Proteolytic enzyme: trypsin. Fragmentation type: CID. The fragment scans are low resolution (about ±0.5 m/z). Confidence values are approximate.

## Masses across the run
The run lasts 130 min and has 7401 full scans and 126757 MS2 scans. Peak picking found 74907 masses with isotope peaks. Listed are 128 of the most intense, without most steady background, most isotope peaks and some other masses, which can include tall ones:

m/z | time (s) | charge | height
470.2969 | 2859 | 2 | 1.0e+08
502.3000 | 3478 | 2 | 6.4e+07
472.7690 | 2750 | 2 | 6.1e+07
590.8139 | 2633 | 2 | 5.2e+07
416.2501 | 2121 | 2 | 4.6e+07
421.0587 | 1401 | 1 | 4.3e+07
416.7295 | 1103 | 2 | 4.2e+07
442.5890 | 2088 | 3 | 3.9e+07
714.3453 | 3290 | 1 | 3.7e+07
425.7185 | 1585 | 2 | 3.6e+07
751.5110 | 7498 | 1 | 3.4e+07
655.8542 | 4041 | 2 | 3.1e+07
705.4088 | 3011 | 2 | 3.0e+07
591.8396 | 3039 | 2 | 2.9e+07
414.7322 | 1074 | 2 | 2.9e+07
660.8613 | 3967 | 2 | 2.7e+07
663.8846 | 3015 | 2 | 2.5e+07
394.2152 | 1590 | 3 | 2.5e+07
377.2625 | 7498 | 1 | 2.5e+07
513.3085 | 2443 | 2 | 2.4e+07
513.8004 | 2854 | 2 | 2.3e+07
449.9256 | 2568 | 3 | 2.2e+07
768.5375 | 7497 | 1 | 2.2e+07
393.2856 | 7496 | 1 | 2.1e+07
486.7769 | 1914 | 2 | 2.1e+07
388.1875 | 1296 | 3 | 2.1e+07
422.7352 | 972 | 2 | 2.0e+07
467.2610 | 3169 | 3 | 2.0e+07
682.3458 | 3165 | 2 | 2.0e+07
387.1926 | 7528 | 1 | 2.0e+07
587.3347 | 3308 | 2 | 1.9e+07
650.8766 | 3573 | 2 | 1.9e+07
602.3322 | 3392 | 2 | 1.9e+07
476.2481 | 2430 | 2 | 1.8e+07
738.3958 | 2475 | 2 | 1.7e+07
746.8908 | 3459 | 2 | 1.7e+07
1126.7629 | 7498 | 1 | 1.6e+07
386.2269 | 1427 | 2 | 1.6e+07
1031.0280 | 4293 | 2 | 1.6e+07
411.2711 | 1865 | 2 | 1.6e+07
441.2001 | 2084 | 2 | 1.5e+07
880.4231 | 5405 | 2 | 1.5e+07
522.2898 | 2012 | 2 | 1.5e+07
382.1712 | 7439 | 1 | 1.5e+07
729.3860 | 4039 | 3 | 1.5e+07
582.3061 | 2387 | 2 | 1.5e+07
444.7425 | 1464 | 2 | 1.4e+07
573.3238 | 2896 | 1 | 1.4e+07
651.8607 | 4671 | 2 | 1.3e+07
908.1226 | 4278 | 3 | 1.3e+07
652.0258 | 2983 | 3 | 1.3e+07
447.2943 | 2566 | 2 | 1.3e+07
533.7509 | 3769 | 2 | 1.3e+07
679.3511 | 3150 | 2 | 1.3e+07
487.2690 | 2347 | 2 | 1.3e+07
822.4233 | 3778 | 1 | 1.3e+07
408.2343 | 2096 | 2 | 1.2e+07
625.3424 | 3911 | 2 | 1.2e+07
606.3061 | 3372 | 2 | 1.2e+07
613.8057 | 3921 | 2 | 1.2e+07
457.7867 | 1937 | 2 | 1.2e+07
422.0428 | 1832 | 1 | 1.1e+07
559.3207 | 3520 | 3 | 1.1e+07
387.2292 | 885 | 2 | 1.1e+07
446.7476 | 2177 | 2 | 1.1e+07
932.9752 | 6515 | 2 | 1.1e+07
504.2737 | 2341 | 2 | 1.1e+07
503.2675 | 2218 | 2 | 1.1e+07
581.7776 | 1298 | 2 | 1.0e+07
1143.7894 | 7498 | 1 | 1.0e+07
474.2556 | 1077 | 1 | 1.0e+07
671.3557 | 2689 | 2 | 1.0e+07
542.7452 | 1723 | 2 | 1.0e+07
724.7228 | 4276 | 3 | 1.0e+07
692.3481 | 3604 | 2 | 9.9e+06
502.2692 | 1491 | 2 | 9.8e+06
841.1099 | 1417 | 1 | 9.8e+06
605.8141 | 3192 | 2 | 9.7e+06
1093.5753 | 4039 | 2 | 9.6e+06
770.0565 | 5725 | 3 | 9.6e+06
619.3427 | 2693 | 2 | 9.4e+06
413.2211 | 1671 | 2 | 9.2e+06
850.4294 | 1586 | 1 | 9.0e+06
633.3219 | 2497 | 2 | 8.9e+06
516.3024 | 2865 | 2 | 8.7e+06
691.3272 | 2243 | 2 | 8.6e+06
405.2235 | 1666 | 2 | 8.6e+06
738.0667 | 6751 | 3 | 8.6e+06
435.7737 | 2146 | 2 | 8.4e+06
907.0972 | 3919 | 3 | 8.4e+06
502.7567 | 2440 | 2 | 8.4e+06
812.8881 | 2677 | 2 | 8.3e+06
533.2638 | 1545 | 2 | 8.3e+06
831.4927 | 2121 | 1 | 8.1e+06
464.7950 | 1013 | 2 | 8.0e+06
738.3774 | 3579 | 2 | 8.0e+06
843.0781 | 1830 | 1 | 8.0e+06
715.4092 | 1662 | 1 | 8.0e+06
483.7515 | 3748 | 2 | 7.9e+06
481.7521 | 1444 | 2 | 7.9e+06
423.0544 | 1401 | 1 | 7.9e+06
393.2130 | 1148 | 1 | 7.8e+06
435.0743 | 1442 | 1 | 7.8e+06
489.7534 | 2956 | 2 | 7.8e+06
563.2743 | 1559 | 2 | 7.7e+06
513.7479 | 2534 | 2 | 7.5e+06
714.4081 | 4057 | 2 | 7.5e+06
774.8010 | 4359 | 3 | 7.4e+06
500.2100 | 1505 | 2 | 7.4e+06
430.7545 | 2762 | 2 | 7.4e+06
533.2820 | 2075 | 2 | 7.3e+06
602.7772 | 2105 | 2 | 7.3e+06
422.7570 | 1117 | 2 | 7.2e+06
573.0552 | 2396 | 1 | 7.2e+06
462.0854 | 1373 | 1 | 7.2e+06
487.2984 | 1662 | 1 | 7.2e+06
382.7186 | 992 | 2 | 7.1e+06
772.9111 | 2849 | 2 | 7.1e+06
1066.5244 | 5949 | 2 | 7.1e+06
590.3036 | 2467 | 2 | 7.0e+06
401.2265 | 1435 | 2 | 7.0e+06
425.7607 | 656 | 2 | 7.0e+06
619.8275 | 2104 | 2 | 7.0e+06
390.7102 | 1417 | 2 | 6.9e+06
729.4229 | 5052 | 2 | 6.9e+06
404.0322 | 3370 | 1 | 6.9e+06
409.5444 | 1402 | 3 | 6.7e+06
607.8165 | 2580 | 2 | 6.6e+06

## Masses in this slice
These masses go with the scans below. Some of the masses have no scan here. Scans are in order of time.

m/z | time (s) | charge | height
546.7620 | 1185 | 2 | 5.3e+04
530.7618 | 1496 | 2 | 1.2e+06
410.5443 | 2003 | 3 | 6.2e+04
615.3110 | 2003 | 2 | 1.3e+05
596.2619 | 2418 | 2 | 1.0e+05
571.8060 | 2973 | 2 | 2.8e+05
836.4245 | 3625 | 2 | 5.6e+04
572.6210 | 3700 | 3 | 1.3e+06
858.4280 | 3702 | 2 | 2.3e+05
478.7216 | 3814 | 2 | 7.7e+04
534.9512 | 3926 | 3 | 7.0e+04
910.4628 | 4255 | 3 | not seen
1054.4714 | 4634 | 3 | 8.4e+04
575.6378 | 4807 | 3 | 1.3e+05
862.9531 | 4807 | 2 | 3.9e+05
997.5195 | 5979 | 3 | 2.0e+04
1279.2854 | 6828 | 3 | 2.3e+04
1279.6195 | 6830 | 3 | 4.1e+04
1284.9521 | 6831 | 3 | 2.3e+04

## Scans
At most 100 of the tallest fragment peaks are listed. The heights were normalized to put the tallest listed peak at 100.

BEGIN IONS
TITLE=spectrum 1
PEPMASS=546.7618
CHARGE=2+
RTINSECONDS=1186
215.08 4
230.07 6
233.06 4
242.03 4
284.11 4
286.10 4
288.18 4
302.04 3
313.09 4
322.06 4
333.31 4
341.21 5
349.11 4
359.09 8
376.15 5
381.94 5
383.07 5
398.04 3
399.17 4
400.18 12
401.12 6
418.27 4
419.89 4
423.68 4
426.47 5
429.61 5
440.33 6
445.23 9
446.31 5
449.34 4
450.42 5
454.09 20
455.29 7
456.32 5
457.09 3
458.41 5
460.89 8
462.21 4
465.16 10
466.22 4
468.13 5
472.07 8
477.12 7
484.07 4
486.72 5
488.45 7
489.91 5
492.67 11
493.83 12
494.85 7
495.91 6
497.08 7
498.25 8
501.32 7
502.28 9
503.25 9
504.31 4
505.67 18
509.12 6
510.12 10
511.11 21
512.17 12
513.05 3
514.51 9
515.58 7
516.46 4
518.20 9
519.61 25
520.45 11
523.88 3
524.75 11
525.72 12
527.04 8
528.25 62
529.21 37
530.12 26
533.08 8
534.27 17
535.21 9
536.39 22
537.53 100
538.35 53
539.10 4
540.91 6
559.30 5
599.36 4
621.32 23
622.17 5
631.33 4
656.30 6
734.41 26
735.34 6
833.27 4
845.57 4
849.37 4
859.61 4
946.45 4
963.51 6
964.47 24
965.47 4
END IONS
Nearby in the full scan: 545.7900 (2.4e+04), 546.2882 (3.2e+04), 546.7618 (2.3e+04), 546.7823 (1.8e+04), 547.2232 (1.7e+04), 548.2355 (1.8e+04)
Best hit: GDSVISGGADSK
Match probability: 99%
Fragment matches: 349.11: y3, 477.12: y5, 534.27: y6, 621.32: y7, 734.41: y8, 518.20: y11^2+, 359.09: b4, 472.07: b5, 559.30: b6, 946.45: b11, 242.03: b3-H2O, 341.21: b4-H2O, 454.09: b5-H2O, 537.53: p-H2O^2+, 455.29: b5-H2O 13C, 622.17: y7 13C, 735.34: y8 13C

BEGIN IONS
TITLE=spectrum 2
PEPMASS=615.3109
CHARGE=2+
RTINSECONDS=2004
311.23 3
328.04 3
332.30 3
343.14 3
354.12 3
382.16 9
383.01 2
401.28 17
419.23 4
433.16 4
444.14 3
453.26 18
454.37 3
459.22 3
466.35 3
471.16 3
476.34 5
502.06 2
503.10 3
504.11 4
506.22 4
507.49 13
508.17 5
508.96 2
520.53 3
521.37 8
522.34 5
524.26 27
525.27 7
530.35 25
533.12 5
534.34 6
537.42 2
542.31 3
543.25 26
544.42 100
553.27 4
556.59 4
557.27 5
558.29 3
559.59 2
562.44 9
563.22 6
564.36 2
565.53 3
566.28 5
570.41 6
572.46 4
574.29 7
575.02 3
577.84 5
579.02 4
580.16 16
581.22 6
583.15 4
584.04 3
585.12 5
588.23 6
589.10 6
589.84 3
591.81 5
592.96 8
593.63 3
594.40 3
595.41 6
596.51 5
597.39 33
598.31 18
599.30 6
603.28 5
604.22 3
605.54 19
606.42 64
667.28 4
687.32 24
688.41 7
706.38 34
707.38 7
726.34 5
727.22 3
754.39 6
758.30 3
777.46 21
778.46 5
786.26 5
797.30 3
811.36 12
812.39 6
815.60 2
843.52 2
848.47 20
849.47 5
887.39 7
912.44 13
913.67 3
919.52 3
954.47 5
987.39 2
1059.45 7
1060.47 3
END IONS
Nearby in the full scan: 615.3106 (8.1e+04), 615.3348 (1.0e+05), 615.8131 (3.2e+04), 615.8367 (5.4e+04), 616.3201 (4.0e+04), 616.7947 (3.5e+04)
Best hit: VAFTGSYATGQK
Match probability: 99%
Fragment matches: 332.30: y3, 433.16: y4, 667.28: y6, 754.39: y7, 811.36: y8, 912.44: y9, 1059.45: y10, 530.35: y10^2+, 419.23: b4, 476.34: b5, 726.34: b7, 797.30: b8, 521.37: y10-H2O^2+, 401.28: b4-H2O, 606.42: p-H2O^2+, 812.39: y8 13C, 1060.47: y10 13C

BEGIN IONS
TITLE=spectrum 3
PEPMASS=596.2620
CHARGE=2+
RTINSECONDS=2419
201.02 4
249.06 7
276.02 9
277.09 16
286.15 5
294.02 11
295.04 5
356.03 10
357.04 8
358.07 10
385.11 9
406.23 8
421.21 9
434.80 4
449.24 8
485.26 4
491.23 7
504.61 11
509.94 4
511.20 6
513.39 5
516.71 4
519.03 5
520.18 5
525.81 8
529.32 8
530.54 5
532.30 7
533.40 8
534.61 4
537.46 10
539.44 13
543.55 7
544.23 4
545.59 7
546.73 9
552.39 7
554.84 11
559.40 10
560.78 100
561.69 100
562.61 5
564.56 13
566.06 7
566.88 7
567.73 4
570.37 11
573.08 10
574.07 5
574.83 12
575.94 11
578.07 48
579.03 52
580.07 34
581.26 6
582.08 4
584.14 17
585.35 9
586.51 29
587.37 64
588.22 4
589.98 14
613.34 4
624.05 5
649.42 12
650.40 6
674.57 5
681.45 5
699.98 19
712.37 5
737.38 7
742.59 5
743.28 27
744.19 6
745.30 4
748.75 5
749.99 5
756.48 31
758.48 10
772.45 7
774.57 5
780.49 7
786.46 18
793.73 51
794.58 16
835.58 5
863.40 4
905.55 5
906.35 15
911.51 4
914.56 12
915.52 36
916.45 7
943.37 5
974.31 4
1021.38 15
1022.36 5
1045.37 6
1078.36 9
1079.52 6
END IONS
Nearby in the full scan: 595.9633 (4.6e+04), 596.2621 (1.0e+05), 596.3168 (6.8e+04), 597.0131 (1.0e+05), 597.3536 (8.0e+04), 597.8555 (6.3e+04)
Best hit: LGDYYC[+57.0215]MAAK
Match probability: 90%
Fragment matches: 743.28: y6, 906.35: y7, 1021.38: y8, 1078.36: y9, 286.15: b3, 449.24: b4, 772.45: b6, 974.31: b8, 1045.37: b9, 421.21: a4, 587.37: p-H2O^2+, 744.19: y6 13C, 1022.36: y8 13C, 1079.52: y9 13C

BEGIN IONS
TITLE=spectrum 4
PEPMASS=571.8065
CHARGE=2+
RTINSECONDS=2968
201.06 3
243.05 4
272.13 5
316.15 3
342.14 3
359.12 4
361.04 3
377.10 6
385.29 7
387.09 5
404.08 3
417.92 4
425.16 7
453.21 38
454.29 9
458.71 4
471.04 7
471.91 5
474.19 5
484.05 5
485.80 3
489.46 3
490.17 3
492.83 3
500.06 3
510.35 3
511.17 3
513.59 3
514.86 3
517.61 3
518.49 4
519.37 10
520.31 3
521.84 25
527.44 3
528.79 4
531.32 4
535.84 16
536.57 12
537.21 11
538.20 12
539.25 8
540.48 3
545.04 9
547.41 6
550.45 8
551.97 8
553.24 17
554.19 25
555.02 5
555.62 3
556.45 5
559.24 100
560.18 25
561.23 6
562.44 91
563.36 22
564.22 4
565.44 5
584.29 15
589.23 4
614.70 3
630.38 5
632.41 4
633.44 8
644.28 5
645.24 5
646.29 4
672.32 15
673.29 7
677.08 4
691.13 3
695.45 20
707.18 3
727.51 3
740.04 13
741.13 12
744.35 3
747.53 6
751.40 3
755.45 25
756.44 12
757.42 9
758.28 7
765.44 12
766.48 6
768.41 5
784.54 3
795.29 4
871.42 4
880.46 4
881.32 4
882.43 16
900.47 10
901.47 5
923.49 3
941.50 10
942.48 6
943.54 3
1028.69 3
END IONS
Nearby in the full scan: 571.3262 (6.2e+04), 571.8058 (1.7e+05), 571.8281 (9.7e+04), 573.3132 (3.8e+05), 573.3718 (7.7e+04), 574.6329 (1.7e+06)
Best hit: C[+57.0215]TDPGLLLPR isolated at M+1
Match probability: 70%
Fragment matches: 272.13: y2, 385.29: y3, 765.44: y7, 880.46: y8, 377.10: b3, 474.19: b4, 531.32: b5, 644.28: b6, 359.12: b3-H2O, 562.44: p-H2O^2+, 766.48: y7 13C

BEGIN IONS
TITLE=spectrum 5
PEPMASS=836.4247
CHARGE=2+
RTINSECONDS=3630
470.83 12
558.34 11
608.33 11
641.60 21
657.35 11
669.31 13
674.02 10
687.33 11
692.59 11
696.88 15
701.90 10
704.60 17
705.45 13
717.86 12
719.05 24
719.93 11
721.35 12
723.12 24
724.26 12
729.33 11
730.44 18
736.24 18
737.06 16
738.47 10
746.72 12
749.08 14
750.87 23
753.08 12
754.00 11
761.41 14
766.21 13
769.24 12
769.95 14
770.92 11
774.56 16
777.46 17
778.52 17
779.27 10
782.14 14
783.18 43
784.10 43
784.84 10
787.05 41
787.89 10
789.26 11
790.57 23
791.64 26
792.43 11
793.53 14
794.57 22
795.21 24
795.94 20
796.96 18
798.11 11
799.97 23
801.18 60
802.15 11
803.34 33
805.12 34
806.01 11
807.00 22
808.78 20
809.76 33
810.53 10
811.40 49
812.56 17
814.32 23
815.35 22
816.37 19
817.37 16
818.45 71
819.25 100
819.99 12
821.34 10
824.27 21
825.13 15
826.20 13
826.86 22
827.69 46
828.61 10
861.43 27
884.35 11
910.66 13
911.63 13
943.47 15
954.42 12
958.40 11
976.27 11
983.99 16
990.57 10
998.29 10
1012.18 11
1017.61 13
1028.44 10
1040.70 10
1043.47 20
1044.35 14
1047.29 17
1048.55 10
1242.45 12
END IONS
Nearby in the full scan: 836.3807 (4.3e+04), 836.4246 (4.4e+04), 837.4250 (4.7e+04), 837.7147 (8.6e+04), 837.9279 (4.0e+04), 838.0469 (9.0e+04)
Best hit: LLLGDLGEAADDSPASK
Match probability: 90%
Fragment matches: 861.43: y9, 990.57: y10, 811.40: b8, 827.69: p-H2O^2+, 812.56: b8 13C

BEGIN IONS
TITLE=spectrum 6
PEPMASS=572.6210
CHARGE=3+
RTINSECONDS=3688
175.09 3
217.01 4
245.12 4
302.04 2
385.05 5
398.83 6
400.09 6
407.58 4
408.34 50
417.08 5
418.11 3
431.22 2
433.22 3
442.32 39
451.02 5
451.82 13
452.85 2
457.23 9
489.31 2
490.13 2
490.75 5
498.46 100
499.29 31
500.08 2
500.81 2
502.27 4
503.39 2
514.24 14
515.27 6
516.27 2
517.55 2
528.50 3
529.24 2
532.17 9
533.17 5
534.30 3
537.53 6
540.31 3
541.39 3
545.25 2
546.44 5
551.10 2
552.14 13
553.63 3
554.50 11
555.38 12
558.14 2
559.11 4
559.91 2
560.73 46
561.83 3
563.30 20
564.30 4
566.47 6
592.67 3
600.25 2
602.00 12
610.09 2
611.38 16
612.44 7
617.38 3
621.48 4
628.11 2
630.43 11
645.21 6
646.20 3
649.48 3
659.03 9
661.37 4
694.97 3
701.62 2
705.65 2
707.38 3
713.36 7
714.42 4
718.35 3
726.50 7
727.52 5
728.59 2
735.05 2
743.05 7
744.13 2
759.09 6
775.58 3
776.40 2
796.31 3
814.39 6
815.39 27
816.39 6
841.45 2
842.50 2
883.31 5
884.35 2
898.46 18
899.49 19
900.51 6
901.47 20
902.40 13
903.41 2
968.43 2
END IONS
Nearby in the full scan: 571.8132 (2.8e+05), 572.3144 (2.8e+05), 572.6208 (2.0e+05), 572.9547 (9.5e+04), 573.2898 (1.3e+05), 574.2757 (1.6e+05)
Best hit: HIDFSLTSPFGGGPAGR
Match probability: 99%
Fragment matches: 175.09: y1, 457.23: y5, 514.24: y6, 718.35: y8, 815.39: y9, 408.34: y9^2+, 451.82: y10^2+, 502.27: y11^2+, 600.25: b5, 713.36: b6, 814.39: b7, 901.47: b8, 602.00: b11^2+, 630.43: b12^2+, 659.03: b13^2+, 442.32: b8-H2O^2+, 515.27: y6 13C, 816.39: y9 13C

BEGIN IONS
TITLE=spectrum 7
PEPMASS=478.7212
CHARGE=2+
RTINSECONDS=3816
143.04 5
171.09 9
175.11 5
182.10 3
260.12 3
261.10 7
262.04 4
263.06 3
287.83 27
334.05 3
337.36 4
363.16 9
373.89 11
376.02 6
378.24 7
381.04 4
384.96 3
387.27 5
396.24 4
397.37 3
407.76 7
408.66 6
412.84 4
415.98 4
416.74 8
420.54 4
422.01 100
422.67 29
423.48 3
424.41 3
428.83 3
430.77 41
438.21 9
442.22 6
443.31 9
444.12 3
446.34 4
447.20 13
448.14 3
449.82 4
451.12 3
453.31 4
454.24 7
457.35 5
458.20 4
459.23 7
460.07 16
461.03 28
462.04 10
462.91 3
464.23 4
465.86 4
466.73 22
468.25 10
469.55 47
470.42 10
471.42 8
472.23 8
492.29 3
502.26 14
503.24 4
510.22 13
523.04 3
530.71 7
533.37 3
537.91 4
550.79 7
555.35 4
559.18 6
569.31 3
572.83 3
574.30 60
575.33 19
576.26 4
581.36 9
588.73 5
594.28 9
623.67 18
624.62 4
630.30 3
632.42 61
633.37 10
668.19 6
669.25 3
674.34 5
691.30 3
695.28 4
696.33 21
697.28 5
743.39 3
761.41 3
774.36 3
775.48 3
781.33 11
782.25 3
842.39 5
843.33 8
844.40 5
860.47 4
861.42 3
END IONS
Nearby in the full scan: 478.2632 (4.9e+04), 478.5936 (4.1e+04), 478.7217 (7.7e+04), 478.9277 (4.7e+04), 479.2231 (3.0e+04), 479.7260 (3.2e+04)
Best hit: [+42.0106]-AFDAFTDK
Match probability: 99%
Fragment matches: 363.16: y3, 510.22: y4, 581.36: y5, 696.33: y6, 843.33: y7, 422.01: y7^2+, 261.10: b2, 447.20: b4, 594.28: b5, 695.28: b6, 492.29: y4-H2O, 469.55: p-H2O^2+, 448.14: b4 13C, 697.28: y6 13C, 844.40: y7 13C

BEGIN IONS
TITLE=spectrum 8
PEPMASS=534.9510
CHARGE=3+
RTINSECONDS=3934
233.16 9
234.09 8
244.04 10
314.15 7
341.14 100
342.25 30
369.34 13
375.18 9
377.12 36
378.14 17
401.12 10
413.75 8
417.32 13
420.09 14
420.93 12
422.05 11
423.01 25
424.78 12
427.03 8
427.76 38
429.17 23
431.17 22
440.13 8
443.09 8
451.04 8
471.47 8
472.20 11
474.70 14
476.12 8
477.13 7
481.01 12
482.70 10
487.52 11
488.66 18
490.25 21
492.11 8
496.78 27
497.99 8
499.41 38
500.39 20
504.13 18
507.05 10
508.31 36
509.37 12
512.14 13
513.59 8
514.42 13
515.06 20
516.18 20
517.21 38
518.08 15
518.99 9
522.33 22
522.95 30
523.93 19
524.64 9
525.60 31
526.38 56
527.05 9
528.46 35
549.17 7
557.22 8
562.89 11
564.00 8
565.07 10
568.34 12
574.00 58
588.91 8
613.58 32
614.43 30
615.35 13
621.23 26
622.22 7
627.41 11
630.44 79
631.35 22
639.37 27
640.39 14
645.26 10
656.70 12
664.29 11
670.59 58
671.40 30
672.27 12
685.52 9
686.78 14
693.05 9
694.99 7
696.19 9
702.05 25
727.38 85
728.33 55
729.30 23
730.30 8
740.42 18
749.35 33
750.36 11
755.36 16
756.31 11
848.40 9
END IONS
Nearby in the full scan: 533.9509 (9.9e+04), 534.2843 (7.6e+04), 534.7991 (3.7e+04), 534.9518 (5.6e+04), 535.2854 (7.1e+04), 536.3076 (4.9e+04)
Best hit: AEILEAGAVQMLTEK
Match probability: 90%
Fragment matches: 377.12: y3, 490.25: y4, 621.23: y5, 749.35: y6, 848.40: y7, 424.78: y7^2+, 488.66: y9^2+, 588.91: y11^2+, 645.26: y12^2+, 702.05: y13^2+, 314.15: b3, 627.41: b6, 755.36: b8, 427.76: b9^2+, 557.22: b11^2+, 613.58: b12^2+, 664.29: b13^2+, 622.22: y5 13C, 750.36: y6 13C

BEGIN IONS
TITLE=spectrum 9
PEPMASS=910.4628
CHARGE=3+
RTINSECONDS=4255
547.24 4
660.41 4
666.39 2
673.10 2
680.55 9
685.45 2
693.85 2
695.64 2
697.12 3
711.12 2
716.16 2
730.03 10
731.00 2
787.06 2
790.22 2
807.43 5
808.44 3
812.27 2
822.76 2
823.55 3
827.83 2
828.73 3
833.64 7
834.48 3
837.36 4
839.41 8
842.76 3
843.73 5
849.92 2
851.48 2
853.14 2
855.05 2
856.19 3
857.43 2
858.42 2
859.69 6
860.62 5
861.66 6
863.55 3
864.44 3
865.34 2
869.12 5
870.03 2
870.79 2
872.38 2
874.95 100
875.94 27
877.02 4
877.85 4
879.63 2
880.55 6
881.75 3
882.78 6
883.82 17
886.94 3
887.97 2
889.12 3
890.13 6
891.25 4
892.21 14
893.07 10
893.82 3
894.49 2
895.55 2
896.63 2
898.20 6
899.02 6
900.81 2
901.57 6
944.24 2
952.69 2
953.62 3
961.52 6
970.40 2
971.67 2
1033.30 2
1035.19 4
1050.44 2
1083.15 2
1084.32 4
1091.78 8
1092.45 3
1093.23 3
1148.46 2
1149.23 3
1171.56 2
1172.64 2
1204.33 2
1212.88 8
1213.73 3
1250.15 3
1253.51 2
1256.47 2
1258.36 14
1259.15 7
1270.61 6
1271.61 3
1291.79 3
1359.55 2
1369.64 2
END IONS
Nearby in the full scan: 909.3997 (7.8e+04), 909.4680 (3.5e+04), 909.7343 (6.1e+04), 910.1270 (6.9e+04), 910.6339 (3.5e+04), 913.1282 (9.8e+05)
Best hit: NVPNLQSHLENIVGENYFLNQSAK isolated at M+1
Match probability: 99%
Fragment matches: 547.24: y5, 660.41: y6, 807.43: y7, 970.40: y8, 1270.61: y11, 1369.64: y12, 1258.36: y22^2+, 839.41: y22^3+, 666.39: b6, 680.55: b12^2+, 730.03: b13^2+, 1091.78: b19^2+, 808.44: y7 13C, 1271.61: y11 13C

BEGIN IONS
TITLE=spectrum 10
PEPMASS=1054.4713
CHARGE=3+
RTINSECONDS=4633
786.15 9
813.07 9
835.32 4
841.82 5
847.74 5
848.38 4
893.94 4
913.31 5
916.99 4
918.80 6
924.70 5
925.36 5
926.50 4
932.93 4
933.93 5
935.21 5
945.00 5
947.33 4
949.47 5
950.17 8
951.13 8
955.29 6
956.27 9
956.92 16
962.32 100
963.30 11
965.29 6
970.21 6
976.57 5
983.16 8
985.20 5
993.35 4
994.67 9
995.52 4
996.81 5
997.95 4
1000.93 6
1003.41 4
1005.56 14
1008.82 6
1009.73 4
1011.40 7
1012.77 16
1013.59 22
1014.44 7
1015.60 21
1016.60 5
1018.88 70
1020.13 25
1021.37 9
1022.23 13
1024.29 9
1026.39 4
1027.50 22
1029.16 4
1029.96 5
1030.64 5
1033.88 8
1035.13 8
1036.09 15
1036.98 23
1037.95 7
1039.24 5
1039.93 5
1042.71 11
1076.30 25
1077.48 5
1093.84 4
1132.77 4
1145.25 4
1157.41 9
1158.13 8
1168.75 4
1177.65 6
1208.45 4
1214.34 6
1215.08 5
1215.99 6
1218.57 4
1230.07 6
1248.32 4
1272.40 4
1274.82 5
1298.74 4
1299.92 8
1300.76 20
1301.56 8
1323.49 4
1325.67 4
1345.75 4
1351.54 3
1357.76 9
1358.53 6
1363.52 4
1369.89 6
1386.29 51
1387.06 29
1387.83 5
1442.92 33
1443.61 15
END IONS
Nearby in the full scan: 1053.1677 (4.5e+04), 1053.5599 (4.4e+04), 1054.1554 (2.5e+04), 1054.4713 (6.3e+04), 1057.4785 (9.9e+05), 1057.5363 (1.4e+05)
Best hit: YIIGDGNNYYDFTYVENVAYGHVC[+57.0215]ADK isolated at M+1
Match probability: 85%
Fragment matches: 786.15: y7, 949.47: y8, 813.07: y14^2+, 994.67: y17^2+, 1076.30: y18^2+, 1157.41: y19^2+, 1357.76: y23^2+, 1386.29: y24^2+, 1442.92: y25^2+, 962.32: y25^3+

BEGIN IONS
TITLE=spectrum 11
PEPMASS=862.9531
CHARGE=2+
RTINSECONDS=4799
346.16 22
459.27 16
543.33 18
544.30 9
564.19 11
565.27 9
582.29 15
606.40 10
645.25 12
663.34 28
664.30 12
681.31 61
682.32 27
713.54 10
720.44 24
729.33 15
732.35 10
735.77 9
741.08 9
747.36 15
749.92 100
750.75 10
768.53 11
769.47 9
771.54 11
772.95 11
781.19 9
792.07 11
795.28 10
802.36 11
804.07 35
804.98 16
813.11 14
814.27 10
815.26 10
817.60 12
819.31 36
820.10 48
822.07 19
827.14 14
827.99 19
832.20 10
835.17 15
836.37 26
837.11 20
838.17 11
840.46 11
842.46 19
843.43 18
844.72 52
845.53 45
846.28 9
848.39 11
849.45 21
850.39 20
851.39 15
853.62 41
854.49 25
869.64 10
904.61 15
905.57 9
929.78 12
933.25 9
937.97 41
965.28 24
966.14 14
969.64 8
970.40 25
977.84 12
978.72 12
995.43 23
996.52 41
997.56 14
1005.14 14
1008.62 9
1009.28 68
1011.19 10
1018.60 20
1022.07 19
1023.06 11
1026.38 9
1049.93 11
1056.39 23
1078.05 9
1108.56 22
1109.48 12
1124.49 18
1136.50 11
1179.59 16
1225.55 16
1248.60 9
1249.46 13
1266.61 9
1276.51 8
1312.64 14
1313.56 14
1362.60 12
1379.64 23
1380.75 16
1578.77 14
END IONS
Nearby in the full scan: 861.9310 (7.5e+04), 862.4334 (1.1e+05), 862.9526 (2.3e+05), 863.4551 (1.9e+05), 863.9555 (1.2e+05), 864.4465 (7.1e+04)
Best hit: LIWSTQFENFLAQK
Match probability: 99%
Fragment matches: 346.16: y3, 459.27: y4, 606.40: y5, 720.44: y6, 849.45: y7, 996.52: y8, 1124.49: y9, 1225.55: y10, 1312.64: y11, 749.92: y12^2+, 729.33: b6, 1266.61: b10, 1379.64: b11, 1578.77: b13, 1248.60: b10-H2O, 853.62: p-H2O^2+, 997.56: y8 13C, 1313.56: y11 13C, 1380.75: b11 13C

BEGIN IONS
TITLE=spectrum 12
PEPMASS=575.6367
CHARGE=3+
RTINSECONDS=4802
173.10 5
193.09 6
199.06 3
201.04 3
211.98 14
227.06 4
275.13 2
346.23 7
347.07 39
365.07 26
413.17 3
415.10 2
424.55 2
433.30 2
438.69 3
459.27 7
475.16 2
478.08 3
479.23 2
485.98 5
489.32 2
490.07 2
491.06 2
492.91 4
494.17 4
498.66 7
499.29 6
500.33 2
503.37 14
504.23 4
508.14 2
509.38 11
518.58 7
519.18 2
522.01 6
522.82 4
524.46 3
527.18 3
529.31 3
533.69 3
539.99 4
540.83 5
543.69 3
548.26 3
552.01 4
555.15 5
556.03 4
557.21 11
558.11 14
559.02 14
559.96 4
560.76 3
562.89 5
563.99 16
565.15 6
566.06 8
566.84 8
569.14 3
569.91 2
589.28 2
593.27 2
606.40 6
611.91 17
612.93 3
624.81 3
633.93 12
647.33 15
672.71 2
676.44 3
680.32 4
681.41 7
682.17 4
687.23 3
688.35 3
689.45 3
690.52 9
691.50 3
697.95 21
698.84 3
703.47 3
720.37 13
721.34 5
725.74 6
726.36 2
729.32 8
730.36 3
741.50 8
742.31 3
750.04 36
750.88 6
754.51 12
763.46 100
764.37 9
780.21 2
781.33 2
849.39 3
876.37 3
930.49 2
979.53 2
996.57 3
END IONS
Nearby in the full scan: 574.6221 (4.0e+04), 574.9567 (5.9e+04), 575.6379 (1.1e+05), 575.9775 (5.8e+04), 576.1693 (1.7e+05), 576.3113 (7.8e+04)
Same neutral mass as scan 11, in a different charge state and at about the same time. Recurring here: scan 11's b6, y3, y4, y5, y6, y7, y8 and y12^2+.
Best hit: LIWSTQFENFLAQK
Match probability: 99%
Fragment matches: 275.13: y2, 346.23: y3, 459.27: y4, 606.40: y5, 720.37: y6, 849.39: y7, 996.57: y8, 750.04: y12^2+, 413.17: b3, 729.32: b6, 876.37: b7, 503.37: b8^2+, 633.93: b10^2+, 690.52: b11^2+, 721.34: y6 13C, 730.36: b6 13C

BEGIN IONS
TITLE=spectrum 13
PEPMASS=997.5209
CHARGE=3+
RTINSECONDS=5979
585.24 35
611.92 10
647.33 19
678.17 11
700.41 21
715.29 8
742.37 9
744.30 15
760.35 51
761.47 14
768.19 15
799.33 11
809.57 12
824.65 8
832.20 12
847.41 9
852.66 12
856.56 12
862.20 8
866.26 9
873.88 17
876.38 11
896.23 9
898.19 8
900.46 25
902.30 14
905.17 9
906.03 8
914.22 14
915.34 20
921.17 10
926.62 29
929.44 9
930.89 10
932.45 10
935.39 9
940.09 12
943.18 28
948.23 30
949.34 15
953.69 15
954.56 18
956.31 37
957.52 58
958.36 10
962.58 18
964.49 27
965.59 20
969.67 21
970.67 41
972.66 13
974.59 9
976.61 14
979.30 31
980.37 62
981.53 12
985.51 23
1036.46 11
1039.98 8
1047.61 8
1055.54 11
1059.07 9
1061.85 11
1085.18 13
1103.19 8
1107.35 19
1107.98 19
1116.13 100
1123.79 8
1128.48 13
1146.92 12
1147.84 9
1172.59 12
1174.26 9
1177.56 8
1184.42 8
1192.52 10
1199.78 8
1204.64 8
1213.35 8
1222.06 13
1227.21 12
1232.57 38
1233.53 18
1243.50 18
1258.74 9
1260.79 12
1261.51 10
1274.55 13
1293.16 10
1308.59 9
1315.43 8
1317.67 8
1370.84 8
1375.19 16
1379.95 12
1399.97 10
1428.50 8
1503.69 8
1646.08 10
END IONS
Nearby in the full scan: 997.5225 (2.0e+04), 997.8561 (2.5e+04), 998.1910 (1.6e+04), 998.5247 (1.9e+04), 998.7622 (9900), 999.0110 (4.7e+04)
Best hit: FVELTGIPVTTTLMGLGNFPSDDPLSLR
Match probability: 90%
Fragment matches: 585.24: y5, 700.41: y6, 902.30: y8, 1317.67: y12, 744.30: y14^2+, 1116.13: y21^2+, 1172.59: y22^2+, 647.33: b6, 760.35: b7, 956.31: b9, 1503.69: b14, 1128.48: y10-H2O, 742.37: b7-H2O, 866.26: b17^2+ or y16^2+, 1308.59: b25^2+ or y25^2+, 761.47: b7 13C

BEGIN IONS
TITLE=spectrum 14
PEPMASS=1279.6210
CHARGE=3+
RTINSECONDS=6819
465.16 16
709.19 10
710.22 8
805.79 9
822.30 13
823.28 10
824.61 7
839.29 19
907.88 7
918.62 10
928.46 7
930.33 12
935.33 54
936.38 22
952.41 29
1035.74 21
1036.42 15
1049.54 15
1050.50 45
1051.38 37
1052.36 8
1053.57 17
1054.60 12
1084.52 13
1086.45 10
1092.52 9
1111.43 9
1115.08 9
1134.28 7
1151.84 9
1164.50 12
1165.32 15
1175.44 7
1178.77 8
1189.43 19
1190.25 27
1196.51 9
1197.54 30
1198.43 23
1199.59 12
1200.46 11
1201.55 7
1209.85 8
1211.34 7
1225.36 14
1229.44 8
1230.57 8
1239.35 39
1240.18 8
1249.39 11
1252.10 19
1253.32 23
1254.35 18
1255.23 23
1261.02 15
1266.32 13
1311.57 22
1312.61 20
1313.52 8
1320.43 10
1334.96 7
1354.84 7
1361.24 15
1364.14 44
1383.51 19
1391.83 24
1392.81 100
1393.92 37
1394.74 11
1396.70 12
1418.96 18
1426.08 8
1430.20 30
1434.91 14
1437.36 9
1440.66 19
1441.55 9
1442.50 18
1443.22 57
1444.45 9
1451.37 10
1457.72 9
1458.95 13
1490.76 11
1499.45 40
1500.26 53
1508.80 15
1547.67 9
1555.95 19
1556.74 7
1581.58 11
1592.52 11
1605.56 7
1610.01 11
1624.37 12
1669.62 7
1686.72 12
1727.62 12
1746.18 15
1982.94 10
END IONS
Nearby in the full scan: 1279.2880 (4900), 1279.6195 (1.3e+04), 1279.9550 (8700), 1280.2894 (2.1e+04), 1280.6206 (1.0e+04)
Best hit: ANLQDLAILTGGEVITEELGMNLENFDPEMLGTC[+57.0215]K isolated at M+1
Match probability: 90%
Fragment matches: 465.16: y4, 709.19: y6, 935.33: y8, 1050.50: y9, 1197.54: y10, 1311.57: y11, 1440.66: y12, 928.46: y16^2+, 1049.54: y18^2+, 1164.50: y20^2+, 1334.96: y23^2+, 1499.45: y27^2+, 1555.95: y28^2+, 839.29: b8, 952.41: b9, 1053.57: b10, 1508.80: b15, 1610.01: b16, 1320.43: b25^2+, 1451.37: b27^2+, 1686.72: b31^2+, 1354.84: y24-H2O^2+, 822.30: b8-NH3, 1092.52: b11-H2O, 1442.50: y26^2+ or b27-H2O^2+, 936.38: y8 13C, 1051.38: y9 13C, 1054.60: b10 13C, 1198.43: y10 13C, 1312.61: y11 13C, 1441.55: y12 13C

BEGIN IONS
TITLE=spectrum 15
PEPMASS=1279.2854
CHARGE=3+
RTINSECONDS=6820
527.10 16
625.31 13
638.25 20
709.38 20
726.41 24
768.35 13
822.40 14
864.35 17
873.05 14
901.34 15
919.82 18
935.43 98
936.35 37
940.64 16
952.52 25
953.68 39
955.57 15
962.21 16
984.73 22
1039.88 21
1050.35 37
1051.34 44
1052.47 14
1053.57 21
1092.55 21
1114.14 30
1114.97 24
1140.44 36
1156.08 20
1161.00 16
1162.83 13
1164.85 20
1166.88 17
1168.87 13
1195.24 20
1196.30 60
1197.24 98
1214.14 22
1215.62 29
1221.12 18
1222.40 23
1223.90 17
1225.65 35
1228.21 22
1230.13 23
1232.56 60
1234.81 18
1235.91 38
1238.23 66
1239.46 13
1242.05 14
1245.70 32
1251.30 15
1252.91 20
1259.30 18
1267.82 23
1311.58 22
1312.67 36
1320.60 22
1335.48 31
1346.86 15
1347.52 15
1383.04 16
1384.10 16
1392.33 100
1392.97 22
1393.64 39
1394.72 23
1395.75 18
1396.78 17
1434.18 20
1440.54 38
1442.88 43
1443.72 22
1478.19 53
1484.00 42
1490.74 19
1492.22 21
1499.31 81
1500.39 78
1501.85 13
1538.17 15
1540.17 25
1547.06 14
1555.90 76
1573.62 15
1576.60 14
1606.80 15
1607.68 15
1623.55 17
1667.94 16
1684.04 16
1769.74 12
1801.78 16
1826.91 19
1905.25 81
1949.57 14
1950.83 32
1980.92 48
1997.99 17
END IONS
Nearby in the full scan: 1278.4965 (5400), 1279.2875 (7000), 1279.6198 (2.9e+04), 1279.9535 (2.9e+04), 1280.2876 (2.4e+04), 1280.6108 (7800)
Best hit: ANLQDLAILTGGEVITEELGMNLENFDPEMLGTC[+57.0215]K
Match probability: 99%
Fragment matches: 935.43: y8, 1050.35: y9, 1197.24: y10, 1311.58: y11, 1440.54: y12, 984.73: y17^2+, 1114.14: y19^2+, 1221.12: y21^2+, 1335.48: y23^2+, 1392.33: y25^2+, 1442.88: y26^2+, 1499.31: y27^2+, 1555.90: y28^2+, 1769.74: y32^2+, 726.41: b7, 952.52: b9, 1053.57: b10, 1980.92: b19, 1320.60: b25^2+, 1393.64: b26^2+, 638.25: b6-NH3, 1092.55: b11-H2O, 936.35: y8 13C

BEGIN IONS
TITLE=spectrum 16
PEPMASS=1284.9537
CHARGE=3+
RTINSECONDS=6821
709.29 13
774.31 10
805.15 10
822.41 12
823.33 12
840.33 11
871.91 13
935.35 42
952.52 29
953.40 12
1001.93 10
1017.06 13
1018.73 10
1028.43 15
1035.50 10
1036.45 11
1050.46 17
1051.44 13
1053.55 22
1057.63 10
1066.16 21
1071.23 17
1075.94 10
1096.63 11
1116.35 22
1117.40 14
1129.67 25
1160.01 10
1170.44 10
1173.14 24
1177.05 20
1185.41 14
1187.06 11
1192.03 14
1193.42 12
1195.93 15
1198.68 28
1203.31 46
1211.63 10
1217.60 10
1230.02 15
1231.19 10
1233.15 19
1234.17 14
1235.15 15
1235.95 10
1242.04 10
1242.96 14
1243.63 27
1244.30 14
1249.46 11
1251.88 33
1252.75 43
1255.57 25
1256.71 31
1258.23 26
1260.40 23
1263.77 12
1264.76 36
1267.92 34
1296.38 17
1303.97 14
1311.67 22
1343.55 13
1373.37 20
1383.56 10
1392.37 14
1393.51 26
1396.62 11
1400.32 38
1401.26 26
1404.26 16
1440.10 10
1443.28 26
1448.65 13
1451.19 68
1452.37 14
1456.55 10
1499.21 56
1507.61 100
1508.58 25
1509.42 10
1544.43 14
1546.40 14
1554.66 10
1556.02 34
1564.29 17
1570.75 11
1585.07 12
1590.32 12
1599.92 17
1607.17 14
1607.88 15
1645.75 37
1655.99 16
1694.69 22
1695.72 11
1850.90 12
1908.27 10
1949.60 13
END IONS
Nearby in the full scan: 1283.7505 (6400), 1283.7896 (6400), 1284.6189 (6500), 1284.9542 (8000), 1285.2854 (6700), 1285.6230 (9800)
Best hit: ANLQDLAILTGGEVITEELGM[+15.9949]N[+0.9840]LENFDPEMLGTC[+57.0215]K
Match probability: 35%
Could also be: ANLQDLAILTGGEVITEELGM[+15.9949]NLEN[+0.9840]FDPEMLGTC[+57.0215]K, 30%; ANLQDLAILTGGEVITEELGMNLENFDPEM[+15.9949]LGTC[+57.0215]K isolated at M+1, 15%; ANLQDLAILTGGEVITEELGM[+15.9949]NLENFDPEMLGTC[+57.0215]K isolated at M+1, 5%
Fragment matches, assuming the first: 709.29: y6, 935.35: y8, 1050.46: y9, 1311.67: y11, 1173.14: y20^2+, 1343.55: y23^2+, 1400.32: y25^2+, 1451.19: y26^2+, 1507.61: y27^2+, 1564.29: y28^2+, 1599.92: y29^2+, 952.52: b9, 1053.55: b10, 1694.69: b31^2+, 822.41: b8-NH3, 1035.50: b10-H2O, 953.40: b9 13C, 1051.44: y9 13C

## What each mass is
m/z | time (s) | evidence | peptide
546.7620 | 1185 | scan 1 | GDSVISGGADSK
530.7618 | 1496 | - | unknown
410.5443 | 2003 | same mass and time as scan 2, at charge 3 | VAFTGSYATGQK
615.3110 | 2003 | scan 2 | VAFTGSYATGQK
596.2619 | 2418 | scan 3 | LGDYYC[+57.0215]MAAK
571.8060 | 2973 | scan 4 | C[+57.0215]TDPGLLLPR isolated at M+1 (uncertain)
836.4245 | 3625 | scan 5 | LLLGDLGEAADDSPASK
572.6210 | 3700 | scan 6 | HIDFSLTSPFGGGPAGR
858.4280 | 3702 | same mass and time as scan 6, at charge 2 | HIDFSLTSPFGGGPAGR
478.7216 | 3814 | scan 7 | [+42.0106]-AFDAFTDK
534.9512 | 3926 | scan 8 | AEILEAGAVQMLTEK
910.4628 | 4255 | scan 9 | NVPNLQSHLENIVGENYFLNQSAK isolated at M+1
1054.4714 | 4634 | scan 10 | YIIGDGNNYYDFTYVENVAYGHVC[+57.0215]ADK isolated at M+1
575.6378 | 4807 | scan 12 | LIWSTQFENFLAQK
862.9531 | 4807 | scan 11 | LIWSTQFENFLAQK
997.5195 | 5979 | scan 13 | FVELTGIPVTTTLMGLGNFPSDDPLSLR
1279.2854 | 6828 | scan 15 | ANLQDLAILTGGEVITEELGMNLENFDPEMLGTC[+57.0215]K
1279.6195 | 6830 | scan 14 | ANLQDLAILTGGEVITEELGMNLENFDPEMLGTC[+57.0215]K isolated at M+1
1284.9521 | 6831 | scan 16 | ANLQDLAILTGGEVITEELGM[+15.9949]N[+0.9840]LENFDPEMLGTC[+57.0215]K (modification uncertain)